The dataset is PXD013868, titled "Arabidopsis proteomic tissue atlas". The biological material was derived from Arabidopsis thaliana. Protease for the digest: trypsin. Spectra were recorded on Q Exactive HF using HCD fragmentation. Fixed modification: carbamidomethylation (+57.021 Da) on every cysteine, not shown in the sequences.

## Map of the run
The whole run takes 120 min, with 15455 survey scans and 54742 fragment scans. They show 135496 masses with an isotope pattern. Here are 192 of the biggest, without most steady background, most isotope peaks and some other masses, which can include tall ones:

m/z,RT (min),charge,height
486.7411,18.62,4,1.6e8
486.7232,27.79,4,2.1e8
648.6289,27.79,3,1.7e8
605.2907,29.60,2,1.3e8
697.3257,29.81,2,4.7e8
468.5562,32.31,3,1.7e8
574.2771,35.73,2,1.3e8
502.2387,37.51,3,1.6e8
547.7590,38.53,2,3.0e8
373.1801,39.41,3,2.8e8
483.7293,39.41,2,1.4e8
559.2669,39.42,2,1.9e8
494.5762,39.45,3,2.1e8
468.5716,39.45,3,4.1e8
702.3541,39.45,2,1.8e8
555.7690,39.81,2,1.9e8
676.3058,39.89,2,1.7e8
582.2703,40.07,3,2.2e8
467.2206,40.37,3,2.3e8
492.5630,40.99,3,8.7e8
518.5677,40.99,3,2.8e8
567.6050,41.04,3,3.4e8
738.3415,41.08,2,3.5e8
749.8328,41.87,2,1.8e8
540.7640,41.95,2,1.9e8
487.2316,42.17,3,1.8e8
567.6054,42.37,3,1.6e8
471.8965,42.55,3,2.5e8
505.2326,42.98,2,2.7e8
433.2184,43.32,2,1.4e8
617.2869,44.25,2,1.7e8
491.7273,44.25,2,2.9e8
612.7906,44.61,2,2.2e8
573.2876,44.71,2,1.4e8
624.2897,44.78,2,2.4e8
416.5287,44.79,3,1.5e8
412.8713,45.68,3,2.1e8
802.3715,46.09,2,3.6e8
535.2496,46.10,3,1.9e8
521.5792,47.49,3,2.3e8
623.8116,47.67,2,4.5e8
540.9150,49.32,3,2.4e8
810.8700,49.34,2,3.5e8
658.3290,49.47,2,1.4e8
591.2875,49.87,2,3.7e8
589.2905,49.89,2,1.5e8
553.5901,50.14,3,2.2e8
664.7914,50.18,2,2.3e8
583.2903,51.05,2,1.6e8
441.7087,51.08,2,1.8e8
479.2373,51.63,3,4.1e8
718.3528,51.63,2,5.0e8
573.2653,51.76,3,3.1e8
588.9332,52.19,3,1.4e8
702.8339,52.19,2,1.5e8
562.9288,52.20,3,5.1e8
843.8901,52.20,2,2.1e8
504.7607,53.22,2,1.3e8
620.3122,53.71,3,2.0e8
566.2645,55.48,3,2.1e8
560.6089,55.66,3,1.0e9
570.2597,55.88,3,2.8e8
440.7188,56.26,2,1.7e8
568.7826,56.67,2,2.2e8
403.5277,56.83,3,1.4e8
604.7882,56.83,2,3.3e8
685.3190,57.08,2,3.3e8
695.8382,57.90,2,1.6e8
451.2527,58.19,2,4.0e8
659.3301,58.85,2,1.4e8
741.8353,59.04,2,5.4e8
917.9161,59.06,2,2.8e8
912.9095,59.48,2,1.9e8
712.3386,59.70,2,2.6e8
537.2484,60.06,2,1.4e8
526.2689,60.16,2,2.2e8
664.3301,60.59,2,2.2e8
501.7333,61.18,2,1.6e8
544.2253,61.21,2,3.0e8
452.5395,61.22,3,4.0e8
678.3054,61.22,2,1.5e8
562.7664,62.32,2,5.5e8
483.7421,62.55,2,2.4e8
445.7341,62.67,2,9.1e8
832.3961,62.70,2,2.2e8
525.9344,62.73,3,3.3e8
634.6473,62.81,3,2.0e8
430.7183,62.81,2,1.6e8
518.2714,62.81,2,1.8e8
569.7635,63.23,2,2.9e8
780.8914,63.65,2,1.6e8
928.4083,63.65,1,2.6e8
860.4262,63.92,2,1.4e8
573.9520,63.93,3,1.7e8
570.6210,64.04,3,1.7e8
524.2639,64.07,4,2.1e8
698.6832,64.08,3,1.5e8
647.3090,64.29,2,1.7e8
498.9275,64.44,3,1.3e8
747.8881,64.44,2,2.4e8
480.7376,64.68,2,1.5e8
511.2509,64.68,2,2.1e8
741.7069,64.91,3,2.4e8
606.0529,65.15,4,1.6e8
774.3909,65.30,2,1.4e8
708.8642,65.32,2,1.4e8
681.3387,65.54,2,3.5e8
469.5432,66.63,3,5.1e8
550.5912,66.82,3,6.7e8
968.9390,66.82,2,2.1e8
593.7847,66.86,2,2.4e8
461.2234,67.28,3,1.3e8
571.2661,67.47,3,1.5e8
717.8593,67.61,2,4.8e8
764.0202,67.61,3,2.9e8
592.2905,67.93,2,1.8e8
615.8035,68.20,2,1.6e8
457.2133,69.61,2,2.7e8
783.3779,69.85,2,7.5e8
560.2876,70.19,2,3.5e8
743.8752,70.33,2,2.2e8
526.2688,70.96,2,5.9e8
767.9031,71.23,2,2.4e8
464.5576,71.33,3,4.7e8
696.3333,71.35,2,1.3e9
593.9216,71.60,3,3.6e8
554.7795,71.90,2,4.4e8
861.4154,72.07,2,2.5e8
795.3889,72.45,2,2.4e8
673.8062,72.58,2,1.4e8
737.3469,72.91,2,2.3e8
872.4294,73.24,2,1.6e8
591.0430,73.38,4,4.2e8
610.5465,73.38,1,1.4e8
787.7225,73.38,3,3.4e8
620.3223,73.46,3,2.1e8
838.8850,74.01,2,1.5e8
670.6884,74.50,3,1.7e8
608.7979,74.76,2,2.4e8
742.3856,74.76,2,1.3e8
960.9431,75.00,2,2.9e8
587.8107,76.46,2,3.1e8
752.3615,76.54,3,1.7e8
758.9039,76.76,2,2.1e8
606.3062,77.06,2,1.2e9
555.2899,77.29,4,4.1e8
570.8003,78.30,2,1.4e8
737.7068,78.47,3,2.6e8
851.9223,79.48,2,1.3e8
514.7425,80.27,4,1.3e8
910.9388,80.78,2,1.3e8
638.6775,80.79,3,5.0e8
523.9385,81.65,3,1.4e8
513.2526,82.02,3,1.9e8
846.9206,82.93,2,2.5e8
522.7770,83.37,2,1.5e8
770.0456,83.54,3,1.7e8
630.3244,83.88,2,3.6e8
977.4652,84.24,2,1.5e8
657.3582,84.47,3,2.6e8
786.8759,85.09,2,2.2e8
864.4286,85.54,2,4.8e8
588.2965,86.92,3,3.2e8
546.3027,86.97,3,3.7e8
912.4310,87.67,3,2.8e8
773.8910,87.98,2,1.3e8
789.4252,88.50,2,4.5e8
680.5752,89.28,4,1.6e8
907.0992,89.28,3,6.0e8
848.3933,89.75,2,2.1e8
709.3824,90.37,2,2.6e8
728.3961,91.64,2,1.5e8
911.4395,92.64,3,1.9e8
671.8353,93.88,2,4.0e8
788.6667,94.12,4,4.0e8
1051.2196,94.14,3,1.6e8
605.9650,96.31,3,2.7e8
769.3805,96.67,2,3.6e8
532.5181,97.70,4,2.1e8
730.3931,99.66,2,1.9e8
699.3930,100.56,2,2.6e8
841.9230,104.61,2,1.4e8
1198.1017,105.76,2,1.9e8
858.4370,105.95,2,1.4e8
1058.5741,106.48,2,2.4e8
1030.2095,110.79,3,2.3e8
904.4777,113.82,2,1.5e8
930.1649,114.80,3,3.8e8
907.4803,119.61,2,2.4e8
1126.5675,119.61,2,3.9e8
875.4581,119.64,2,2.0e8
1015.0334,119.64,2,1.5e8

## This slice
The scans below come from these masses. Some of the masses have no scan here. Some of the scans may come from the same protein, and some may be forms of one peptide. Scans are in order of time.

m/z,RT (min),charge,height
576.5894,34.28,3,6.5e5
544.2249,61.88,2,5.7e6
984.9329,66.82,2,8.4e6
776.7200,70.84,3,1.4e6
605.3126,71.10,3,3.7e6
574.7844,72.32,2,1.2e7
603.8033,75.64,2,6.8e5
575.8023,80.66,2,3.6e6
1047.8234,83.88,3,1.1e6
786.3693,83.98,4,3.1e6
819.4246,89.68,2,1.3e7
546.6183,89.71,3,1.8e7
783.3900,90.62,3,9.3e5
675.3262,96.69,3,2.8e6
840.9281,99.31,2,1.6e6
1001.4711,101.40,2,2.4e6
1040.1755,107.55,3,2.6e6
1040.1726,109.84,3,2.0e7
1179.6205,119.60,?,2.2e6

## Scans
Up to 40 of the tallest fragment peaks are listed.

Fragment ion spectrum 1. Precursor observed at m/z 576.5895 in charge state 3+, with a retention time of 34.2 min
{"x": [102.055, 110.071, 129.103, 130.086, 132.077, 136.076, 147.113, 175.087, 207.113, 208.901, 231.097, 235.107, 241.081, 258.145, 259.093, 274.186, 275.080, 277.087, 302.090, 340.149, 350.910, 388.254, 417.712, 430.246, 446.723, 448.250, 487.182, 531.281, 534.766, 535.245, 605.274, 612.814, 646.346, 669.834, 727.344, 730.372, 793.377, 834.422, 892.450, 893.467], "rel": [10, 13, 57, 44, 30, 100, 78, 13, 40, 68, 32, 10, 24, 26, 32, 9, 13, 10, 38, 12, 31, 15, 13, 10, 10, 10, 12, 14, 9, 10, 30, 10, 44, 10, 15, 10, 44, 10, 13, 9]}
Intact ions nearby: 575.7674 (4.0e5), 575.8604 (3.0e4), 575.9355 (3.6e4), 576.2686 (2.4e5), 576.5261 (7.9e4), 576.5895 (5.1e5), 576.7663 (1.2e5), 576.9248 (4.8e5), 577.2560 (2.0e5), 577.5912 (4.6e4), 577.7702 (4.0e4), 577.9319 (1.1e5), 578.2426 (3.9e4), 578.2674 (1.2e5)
Possible peptides:
* NCDNYQVTKDDVEK, 99%
Explained peaks: 102.055 (E immonium); 129.103 (y1-H2O); 130.086 (y1-NH3); 136.076 (Y immonium); 147.113 (y1); 258.145 (y2-H2O); 275.080 (b2); 417.712 (y7++); 531.281 (y9++); 605.274 (y5); 612.814 (y10++); 669.834 (y11++); 727.344 (y12++); 834.422 (y7)

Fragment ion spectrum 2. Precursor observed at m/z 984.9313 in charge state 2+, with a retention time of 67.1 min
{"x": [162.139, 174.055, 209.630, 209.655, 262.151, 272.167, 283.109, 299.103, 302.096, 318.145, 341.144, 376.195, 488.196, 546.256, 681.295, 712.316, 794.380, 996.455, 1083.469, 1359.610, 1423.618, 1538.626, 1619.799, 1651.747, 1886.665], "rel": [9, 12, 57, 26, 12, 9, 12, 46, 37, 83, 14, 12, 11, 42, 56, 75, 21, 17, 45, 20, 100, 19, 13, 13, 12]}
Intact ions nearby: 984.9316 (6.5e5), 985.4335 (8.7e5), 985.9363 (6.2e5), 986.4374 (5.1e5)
Possible peptides: not identified

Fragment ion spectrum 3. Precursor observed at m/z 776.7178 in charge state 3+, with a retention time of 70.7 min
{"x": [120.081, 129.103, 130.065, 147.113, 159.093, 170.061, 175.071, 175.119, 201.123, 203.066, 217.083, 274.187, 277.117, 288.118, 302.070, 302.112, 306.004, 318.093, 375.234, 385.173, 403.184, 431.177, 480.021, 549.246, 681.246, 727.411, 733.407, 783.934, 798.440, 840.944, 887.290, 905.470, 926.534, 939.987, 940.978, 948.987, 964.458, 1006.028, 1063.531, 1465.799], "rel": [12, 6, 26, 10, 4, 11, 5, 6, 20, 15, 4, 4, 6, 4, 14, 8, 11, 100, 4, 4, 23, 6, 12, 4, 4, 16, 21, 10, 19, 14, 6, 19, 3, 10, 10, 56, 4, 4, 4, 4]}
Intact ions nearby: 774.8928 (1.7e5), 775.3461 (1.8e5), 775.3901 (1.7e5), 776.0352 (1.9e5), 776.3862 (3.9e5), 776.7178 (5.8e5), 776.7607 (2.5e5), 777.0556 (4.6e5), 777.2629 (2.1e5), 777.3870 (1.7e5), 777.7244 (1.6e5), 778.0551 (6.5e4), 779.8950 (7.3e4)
Possible peptides:
* SDDISENTPVDEVKAPNVLER at M+1, 99%
Explained peaks: 175.071 (a2); 175.119 (y1); 201.123 (int. IS); 203.066 (b2); 217.083 (int. SE); 318.093 (b3); 403.184 (a4); 431.177 (b4); 727.411 (y6); 733.407 (y13++); 783.934 (y14++); 798.440 (y7); 840.944 (y15++); 905.470 (y16++); 926.534 (y8); 939.987 (y17-H2O++); 948.987 (y17++); 1465.799 (y13)

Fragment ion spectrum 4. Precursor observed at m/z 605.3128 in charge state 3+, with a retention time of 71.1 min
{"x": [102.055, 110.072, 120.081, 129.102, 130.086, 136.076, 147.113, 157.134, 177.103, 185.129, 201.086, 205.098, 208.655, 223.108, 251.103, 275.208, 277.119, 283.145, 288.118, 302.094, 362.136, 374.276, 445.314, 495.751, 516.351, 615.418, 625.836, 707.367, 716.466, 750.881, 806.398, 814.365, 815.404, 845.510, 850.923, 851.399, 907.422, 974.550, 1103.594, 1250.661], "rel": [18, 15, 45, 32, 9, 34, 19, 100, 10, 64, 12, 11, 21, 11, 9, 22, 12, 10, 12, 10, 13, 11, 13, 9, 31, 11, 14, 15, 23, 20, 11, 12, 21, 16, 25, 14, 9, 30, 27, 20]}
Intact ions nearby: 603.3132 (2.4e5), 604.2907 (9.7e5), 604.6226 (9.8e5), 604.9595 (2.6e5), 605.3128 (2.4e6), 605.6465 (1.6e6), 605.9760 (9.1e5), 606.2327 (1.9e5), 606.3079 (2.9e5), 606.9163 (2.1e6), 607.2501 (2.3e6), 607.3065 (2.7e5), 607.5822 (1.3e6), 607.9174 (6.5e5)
Possible peptides:
* IAESYFEEETVAAVKK, 99%
Explained peaks: 102.055 (E immonium); 120.081 (F immonium); 129.102 (y1-H2O); 130.086 (y1-NH3); 136.076 (Y immonium); 147.113 (y1); 157.134 (a2); 185.129 (b2); 201.086 (int. AE); 223.108 (int. SY-CO); 251.103 (int. SY); 275.208 (y2); 277.119 (int. FE); 288.118 (int. AES); 374.276 (y3); 445.314 (y4); 516.351 (y5); 615.418 (y6); 625.836 (y11++); 707.367 (y12++); 716.466 (y7); 750.881 (y13++); 806.398 (y14-H2O++); 815.404 (y14++); 845.510 (y8); 850.923 (y15++); 974.550 (y9); 1103.594 (y10); 1250.661 (y11)

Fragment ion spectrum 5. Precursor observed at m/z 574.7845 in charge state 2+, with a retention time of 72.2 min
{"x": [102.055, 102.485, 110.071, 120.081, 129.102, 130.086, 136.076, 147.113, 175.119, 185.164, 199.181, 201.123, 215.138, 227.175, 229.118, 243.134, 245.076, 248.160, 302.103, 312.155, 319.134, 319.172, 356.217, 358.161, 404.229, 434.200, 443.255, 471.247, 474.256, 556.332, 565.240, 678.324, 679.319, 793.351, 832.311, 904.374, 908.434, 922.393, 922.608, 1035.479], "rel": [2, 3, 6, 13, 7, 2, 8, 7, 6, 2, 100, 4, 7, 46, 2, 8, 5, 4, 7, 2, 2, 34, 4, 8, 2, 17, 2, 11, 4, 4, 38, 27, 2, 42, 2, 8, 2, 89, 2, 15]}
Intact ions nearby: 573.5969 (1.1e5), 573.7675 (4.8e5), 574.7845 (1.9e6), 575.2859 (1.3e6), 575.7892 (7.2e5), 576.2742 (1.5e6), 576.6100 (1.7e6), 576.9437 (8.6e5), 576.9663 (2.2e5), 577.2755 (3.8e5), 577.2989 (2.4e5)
Possible peptides:
* LLEDIMDGSR, 99%
Explained peaks: 102.055 (E immonium); 175.119 (y1); 199.181 (a2); 201.123 (int. DI-CO); 215.138 (int. LE-CO); 227.175 (b2); 229.118 (int. DI); 243.134 (int. LE); 245.076 (int. ED); 319.172 (y3); 356.217 (b3); 358.161 (int. LED); 434.200 (y4); 471.247 (b4); 565.240 (y5); 678.324 (y6); 793.351 (y7); 904.374 (y8-H2O); 922.393 (y8); 1035.479 (y9)

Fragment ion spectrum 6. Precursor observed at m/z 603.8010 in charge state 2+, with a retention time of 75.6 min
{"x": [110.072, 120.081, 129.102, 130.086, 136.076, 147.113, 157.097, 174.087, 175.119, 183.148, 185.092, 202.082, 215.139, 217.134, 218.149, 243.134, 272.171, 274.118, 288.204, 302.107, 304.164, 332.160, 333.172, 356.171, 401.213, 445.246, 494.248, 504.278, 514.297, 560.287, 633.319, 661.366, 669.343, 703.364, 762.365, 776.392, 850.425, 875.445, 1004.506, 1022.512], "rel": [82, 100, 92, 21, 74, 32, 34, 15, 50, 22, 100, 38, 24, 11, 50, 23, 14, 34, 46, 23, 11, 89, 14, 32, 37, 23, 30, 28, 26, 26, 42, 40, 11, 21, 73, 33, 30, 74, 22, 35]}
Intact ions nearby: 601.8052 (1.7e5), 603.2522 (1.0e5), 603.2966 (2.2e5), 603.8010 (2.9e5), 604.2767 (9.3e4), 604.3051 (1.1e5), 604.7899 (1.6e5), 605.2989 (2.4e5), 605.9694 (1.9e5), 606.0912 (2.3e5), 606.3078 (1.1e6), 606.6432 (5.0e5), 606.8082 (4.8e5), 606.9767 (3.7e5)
Possible peptides:
* SPFLEHGYTR, 99%
Explained peaks: 110.072 (H immonium); 120.081 (F immonium); 136.076 (Y immonium); 157.097 (a2); 175.119 (y1); 185.092 (b2); 215.139 (int. LE-CO); 243.134 (int. LE); 304.164 (a3); 332.160 (b3); 356.171 (b6++); 445.246 (b4); 560.287 (y9++); 633.319 (y5); 762.365 (y6); 875.445 (y7); 1004.506 (y8-H2O); 1022.512 (y8)

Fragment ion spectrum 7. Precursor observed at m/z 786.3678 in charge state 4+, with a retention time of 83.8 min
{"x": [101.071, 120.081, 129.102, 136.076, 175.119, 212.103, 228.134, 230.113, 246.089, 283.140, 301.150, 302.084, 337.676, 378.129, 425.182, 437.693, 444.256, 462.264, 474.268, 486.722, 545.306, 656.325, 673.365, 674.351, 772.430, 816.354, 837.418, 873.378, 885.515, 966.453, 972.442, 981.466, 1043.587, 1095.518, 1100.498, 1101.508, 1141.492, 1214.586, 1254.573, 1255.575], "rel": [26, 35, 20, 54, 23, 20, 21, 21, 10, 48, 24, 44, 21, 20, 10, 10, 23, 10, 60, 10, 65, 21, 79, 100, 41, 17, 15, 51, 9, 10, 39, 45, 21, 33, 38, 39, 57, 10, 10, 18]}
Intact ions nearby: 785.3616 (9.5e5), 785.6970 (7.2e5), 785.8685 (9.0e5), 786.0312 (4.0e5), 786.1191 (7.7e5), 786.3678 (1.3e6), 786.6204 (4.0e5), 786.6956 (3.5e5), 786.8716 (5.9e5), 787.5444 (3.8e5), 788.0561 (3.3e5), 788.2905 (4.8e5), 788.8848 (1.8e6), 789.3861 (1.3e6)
Possible peptides:
* GATAYLNMEPGDCHGDHTAVSALVQAGIER at M+2, 70%
* GATAYLN[Deamidated]MEPGDCHGDHTAVSALVQAGIER at M+1, 20%
Deamidation and a 13C precursor both add about 1 Da.
Explained peaks, taking the likeliest candidate: 101.071 (a2); 136.076 (Y immonium); 175.119 (y1); 212.103 (b3-H2O); 228.134 (int. LN); 230.113 (b3); 246.089 (int. NM); 283.140 (b4-H2O); 301.150 (b4); 425.182 (int. DHTA); 474.268 (y4); 545.306 (y5); 673.365 (y6); 772.430 (y7); 885.515 (y8); 1043.587 (y10); 1095.518 (y21++)

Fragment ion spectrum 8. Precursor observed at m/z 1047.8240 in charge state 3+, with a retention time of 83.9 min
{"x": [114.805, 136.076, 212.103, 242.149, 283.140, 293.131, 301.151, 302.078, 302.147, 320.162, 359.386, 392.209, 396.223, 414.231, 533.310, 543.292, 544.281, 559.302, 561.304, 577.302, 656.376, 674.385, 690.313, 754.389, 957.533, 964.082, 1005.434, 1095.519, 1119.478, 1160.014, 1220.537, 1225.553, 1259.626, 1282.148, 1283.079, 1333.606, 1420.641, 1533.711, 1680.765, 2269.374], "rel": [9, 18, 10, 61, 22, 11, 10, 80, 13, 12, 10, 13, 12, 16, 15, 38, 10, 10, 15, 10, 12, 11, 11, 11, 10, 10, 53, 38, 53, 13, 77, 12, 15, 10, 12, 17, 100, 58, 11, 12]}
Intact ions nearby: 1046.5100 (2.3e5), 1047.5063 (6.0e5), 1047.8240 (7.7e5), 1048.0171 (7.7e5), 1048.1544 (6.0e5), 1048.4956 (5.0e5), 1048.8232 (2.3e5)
Possible peptides:
* GATAYLNMEPGDCHGDHTAVSALVQAGIER at M+1, 55%
Explained peaks: 136.076 (Y immonium); 212.103 (b3-H2O); 242.149 (int. AGI); 283.140 (b4-H2O); 301.151 (b4); 577.302 (b6); 1095.519 (y21++); 1119.478 (b22-H2O++); 1220.537 (b12); 1225.553 (y23++); 1420.641 (y26++); 1533.711 (y29-NH3++)

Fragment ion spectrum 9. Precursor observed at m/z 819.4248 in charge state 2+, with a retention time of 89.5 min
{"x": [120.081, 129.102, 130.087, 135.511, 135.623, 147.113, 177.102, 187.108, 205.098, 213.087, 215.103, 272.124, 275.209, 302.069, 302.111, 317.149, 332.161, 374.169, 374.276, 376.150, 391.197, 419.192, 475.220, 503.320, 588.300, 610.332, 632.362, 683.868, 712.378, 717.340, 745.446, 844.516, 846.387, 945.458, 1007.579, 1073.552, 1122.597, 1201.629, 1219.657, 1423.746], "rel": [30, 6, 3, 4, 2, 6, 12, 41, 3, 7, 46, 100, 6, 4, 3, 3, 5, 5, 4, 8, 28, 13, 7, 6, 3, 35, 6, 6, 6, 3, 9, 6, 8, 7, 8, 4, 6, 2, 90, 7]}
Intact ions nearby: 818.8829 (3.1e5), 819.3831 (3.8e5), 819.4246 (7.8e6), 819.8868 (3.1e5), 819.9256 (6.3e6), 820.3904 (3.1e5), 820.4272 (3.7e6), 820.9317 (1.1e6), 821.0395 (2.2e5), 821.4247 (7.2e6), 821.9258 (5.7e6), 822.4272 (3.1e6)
Possible peptides:
* DVGFPDYVLEEVKK, 99%
Explained peaks: 120.081 (F immonium); 129.102 (y1-H2O); 130.087 (y1-NH3); 147.113 (y1); 177.102 (int. GF-CO); 187.108 (a2); 205.098 (int. GF); 213.087 (int. PD); 215.103 (b2); 272.124 (b3); 275.209 (y2); 374.276 (y3); 376.150 (int. PDY); 391.197 (a4); 419.192 (b4); 475.220 (int. PDYV); 503.320 (y4); 588.300 (int. PDYVL); 610.332 (y10++); 632.362 (y5); 683.868 (y11++); 712.378 (y12++); 745.446 (y6); 844.516 (y7); 1007.579 (y8); 1122.597 (y9); 1219.657 (y10); 1423.746 (y12)

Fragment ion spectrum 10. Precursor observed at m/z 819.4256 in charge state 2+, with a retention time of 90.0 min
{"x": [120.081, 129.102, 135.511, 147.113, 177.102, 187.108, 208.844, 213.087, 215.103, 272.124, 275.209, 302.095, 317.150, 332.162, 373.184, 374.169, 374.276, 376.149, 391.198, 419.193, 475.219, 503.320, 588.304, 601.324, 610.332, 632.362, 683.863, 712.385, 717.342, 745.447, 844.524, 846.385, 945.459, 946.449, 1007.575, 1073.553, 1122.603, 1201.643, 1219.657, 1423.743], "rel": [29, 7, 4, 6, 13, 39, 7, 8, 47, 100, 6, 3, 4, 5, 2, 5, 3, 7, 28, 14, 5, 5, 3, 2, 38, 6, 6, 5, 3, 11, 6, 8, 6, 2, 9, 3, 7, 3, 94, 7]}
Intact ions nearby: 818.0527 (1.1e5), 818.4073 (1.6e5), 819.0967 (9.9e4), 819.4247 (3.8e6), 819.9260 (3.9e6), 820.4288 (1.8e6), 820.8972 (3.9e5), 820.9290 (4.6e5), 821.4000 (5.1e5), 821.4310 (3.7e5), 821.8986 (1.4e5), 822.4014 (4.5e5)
Same precursor as scan 9. Recurring here: scan 9's y5, y6, y8, y9, y10, y10++, y11++ and y12.
Possible peptides:
* DVGFPDYVLEEVKK, 99%
Explained peaks: 120.081 (F immonium); 129.102 (y1-H2O); 147.113 (y1); 187.108 (a2); 213.087 (int. PD); 215.103 (b2); 272.124 (b3); 275.209 (y2); 374.276 (y3); 376.149 (int. PDY); 391.198 (a4); 419.193 (b4); 475.219 (int. PDYV); 503.320 (y4); 588.304 (int. PDYVL); 601.324 (y10-H2O++); 610.332 (y10++); 632.362 (y5); 683.863 (y11++); 717.342 (int. PDYVLE); 745.447 (y6); 1007.575 (y8); 1122.603 (y9); 1201.643 (y10-H2O); 1219.657 (y10); 1423.743 (y12)

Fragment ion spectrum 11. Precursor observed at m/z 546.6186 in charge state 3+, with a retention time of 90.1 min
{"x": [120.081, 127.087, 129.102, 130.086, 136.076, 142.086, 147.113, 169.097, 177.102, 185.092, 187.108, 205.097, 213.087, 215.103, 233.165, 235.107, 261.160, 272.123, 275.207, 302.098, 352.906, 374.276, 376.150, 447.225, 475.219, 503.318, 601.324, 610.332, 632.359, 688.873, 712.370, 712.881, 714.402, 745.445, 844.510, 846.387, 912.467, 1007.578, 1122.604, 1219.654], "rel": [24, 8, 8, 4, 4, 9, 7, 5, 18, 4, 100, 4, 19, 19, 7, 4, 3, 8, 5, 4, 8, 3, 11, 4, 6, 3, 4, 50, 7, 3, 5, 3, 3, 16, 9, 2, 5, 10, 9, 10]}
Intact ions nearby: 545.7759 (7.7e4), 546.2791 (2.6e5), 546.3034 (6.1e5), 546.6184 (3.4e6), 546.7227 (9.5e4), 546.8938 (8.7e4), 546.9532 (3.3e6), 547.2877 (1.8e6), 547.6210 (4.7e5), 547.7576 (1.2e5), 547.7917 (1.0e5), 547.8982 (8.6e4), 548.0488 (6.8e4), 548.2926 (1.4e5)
The same neutral mass as scan 9, in a different charge state. Recurring here: scan 9's y5, y6, y7, y8, y9, y10, y10++ and y12++.
Possible peptides:
* DVGFPDYVLEEVKK, 99%
Explained peaks: 120.081 (F immonium); 129.102 (y1-H2O); 130.086 (y1-NH3); 136.076 (Y immonium); 147.113 (y1); 177.102 (int. GF-CO); 185.092 (int. PD-CO); 187.108 (a2); 205.097 (int. GF); 213.087 (int. PD); 215.103 (b2); 272.123 (b3); 275.207 (y2); 374.276 (y3); 376.150 (int. PDY); 475.219 (int. PDYV); 503.318 (y4); 601.324 (y10-H2O++); 610.332 (y10++); 632.359 (y5); 712.370 (y12++); 745.445 (y6); 844.510 (y7); 1007.578 (y8); 1122.604 (y9); 1219.654 (y10)

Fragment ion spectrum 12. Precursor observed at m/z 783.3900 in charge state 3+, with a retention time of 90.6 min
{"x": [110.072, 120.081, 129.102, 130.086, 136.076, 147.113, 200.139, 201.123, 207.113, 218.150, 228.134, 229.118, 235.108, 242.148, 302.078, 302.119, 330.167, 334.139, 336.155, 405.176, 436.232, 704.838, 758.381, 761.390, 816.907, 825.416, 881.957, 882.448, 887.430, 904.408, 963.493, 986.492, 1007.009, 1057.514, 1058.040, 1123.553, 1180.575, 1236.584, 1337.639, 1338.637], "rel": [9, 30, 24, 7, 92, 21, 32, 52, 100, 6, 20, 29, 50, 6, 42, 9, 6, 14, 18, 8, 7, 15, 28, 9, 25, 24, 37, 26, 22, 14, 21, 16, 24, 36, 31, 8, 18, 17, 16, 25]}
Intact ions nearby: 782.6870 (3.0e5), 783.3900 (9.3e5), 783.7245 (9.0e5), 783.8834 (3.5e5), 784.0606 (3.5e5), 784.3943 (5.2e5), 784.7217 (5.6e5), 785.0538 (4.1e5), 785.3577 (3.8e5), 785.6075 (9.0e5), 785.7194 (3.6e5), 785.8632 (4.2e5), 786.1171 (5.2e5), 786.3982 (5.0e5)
Possible peptides:
* AYTSYLQLDLGHVEPCISGPK, 99%
Explained peaks: 110.072 (H immonium); 129.102 (y1-H2O); 130.086 (y1-NH3); 136.076 (Y immonium); 147.113 (y1); 201.123 (int. IS); 207.113 (a2); 229.118 (int. LD); 235.108 (b2); 242.148 (y5-H2O++); 336.155 (b3); 405.176 (b4-H2O); 704.838 (y13++); 758.381 (y7); 761.390 (y14++); 816.907 (y15-NH3++); 825.416 (y15++); 881.957 (y16++); 887.430 (y8); 963.493 (y17++); 986.492 (y9); 1007.009 (y18++); 1057.514 (y19++); 1123.553 (y10); 1180.575 (y11)

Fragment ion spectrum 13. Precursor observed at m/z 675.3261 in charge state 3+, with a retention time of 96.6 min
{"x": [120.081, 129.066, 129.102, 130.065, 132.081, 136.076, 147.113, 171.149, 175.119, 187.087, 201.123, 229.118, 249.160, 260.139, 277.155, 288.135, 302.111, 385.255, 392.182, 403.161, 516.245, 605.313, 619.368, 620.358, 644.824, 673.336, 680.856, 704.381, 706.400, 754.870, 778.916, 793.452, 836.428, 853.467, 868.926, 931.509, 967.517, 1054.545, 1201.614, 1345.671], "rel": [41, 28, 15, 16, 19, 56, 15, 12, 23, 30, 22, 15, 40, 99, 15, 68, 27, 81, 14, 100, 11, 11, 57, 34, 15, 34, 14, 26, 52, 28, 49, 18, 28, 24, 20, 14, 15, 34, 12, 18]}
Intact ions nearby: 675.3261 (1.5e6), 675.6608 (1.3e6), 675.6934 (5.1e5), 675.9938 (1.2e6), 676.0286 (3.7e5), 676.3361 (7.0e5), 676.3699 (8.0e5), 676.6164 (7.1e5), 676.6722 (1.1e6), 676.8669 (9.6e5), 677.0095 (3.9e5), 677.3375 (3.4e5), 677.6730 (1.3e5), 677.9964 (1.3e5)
Possible peptides:
* TWDLYGSFSNFSPHPIR, 99%
Explained peaks: 120.081 (F immonium); 136.076 (Y immonium); 175.119 (y1); 201.123 (int. DL-CO); 229.118 (int. DL); 249.160 (int. LY-CO); 260.139 (a2); 277.155 (int. LY); 288.135 (b2); 302.111 (int. WD); 385.255 (y3); 392.182 (int. DLY); 403.161 (b3); 516.245 (b4); 619.368 (y5); 644.824 (y11++); 673.336 (y12++); 706.400 (y6); 754.870 (y13++); 853.467 (y7); 868.926 (y15++); 967.517 (y8); 1054.545 (y9); 1201.614 (y10); 1345.671 (y12)

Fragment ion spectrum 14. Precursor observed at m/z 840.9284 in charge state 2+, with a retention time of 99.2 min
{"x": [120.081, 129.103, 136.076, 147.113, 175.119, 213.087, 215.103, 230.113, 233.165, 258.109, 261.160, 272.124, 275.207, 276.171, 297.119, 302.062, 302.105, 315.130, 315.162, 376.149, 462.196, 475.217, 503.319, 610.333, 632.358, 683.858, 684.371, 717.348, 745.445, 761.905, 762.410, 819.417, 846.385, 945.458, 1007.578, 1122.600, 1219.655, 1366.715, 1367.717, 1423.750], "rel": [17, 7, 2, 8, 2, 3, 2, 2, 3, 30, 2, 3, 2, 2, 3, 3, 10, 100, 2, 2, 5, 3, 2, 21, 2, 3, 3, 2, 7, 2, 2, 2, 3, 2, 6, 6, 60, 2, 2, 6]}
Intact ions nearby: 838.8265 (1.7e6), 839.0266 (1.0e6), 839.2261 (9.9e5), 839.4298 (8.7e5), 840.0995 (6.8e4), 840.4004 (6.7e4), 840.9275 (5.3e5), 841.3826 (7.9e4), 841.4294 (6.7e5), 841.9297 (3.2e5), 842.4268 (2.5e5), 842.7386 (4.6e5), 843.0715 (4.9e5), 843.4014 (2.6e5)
Relative to scan 10, this peptide measures about 43.01 Da heavier. Recurring here: that scan's y5, y6, y8, y9, y10, y10++, y11++ and y12. Shifted by that mass: scan 10's b2 to 258.109, b3 to 315.130, b4 to 462.196.
Possible peptides:
* [Carbamyl]-DVGFPDYVLEEVKK, 85%
Explained peaks: 120.081 (F immonium); 129.103 (y1-H2O); 136.076 (Y immonium); 147.113 (y1); 213.087 (int. PD); 230.113 (a2); 258.109 (b2); 275.207 (y2); 297.119 (b3-H2O); 315.130 (b3); 376.149 (int. PDY); 462.196 (b4); 475.217 (int. PDYV); 503.319 (y4); 610.333 (y10++); 632.358 (y5); 683.858 (y11++); 717.348 (int. PDYVLE); 745.445 (y6); 761.905 (y13++); 762.410 (y13++ 13C); 1007.578 (y8); 1122.600 (y9); 1219.655 (y10); 1366.715 (y11); 1367.717 (y11 13C); 1423.750 (y12)

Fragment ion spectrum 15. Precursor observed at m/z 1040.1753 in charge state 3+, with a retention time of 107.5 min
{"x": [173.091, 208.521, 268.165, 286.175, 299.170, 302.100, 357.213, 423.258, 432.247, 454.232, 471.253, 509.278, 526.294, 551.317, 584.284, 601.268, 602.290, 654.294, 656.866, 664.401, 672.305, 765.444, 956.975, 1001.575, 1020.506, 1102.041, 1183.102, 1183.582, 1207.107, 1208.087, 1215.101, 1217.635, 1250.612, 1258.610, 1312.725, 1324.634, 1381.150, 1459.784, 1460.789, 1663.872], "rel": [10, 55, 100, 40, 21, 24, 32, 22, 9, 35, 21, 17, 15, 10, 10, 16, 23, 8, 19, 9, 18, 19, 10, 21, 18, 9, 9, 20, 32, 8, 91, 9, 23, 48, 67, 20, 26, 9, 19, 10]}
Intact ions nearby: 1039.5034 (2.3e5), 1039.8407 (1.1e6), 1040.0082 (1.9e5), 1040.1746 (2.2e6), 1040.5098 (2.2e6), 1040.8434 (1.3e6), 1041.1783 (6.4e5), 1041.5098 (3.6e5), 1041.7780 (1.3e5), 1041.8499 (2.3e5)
Possible peptides: unidentified

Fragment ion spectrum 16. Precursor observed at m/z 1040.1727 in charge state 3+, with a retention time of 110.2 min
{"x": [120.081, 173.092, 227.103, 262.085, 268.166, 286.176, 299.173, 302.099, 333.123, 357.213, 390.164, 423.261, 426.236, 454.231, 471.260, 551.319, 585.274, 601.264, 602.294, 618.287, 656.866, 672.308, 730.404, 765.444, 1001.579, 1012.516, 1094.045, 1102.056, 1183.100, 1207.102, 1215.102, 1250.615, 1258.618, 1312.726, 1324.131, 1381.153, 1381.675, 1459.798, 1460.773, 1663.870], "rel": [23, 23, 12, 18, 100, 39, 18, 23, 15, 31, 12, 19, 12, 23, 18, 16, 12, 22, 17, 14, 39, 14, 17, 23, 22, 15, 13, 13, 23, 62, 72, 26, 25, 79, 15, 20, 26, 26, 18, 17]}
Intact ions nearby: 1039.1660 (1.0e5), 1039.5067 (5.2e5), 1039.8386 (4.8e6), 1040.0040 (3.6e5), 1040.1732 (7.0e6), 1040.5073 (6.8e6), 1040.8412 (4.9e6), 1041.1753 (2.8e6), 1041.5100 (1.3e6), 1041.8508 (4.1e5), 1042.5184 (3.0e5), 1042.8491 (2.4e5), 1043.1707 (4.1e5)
Possible peptides: none found

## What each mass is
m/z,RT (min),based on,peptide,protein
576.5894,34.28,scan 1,NCDNYQVTKDDVEK,ACO2
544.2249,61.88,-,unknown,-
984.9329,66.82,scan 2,unknown,-
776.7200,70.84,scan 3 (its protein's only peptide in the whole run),SDDISENTPVDEVKAPNVLER at M+1,MHM17.12 (rests on one peptide)
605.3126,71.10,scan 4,IAESYFEEETVAAVKK,Aspergillus nuclease S1 (A0A7G2EZ87)
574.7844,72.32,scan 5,LLEDIMDGSR,RH20
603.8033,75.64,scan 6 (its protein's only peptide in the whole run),SPFLEHGYTR,T22K18.19 (rests on one peptide)
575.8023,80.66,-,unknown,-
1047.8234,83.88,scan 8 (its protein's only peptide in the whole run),GATAYLNMEPGDCHGDHTAVSALVQAGIER at M+1 (uncertain),"Riboflavin biosynthesis protein PYRR, chloroplastic (A0A5S9XIS3), if the peptide is right (rests on one peptide)"
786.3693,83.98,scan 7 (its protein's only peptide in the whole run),GATAYLNMEPGDCHGDHTAVSALVQAGIER at M+2 (uncertain),"Riboflavin biosynthesis protein PYRR, chloroplastic (A0A5S9XIS3) (rests on one peptide)"
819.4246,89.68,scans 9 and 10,DVGFPDYVLEEVKK,RH20
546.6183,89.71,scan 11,DVGFPDYVLEEVKK,RH20
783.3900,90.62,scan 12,AYTSYLQLDLGHVEPCISGPK,ACO2
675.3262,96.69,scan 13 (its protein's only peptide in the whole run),TWDLYGSFSNFSPHPIR,"Riboflavin biosynthesis protein PYRR, chloroplastic (A0A5S9XIS3) (rests on one peptide)"
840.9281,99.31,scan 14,[Carbamyl]-DVGFPDYVLEEVKK,RH20
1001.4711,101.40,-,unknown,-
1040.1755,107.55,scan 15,unknown,-
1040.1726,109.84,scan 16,unknown,-
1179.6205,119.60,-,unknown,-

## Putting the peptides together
- Scans 1 and 12: 2 peptides of Aconitate hydratase 2, mitochondrial (ACO2, Q94A28). These scans cover residues 150-163 and 455-475 of its 995 residues.
- Scans 5, 9, 10, 11 and 14: 2 peptides of DEAD-box ATP-dependent RNA helicase 20 (RH20, Q9C718). These scans cover residues 103-116 and 337-346 of its 501 residues.
- Scans 7 and 13: 2 peptides of Riboflavin biosynthesis protein PYRR, chloroplastic (C24_LOCUS14954, A0A5S9XIS3). These scans cover residues 159-188 and 495-511 of its 660 residues. Scan 8 may belong here too.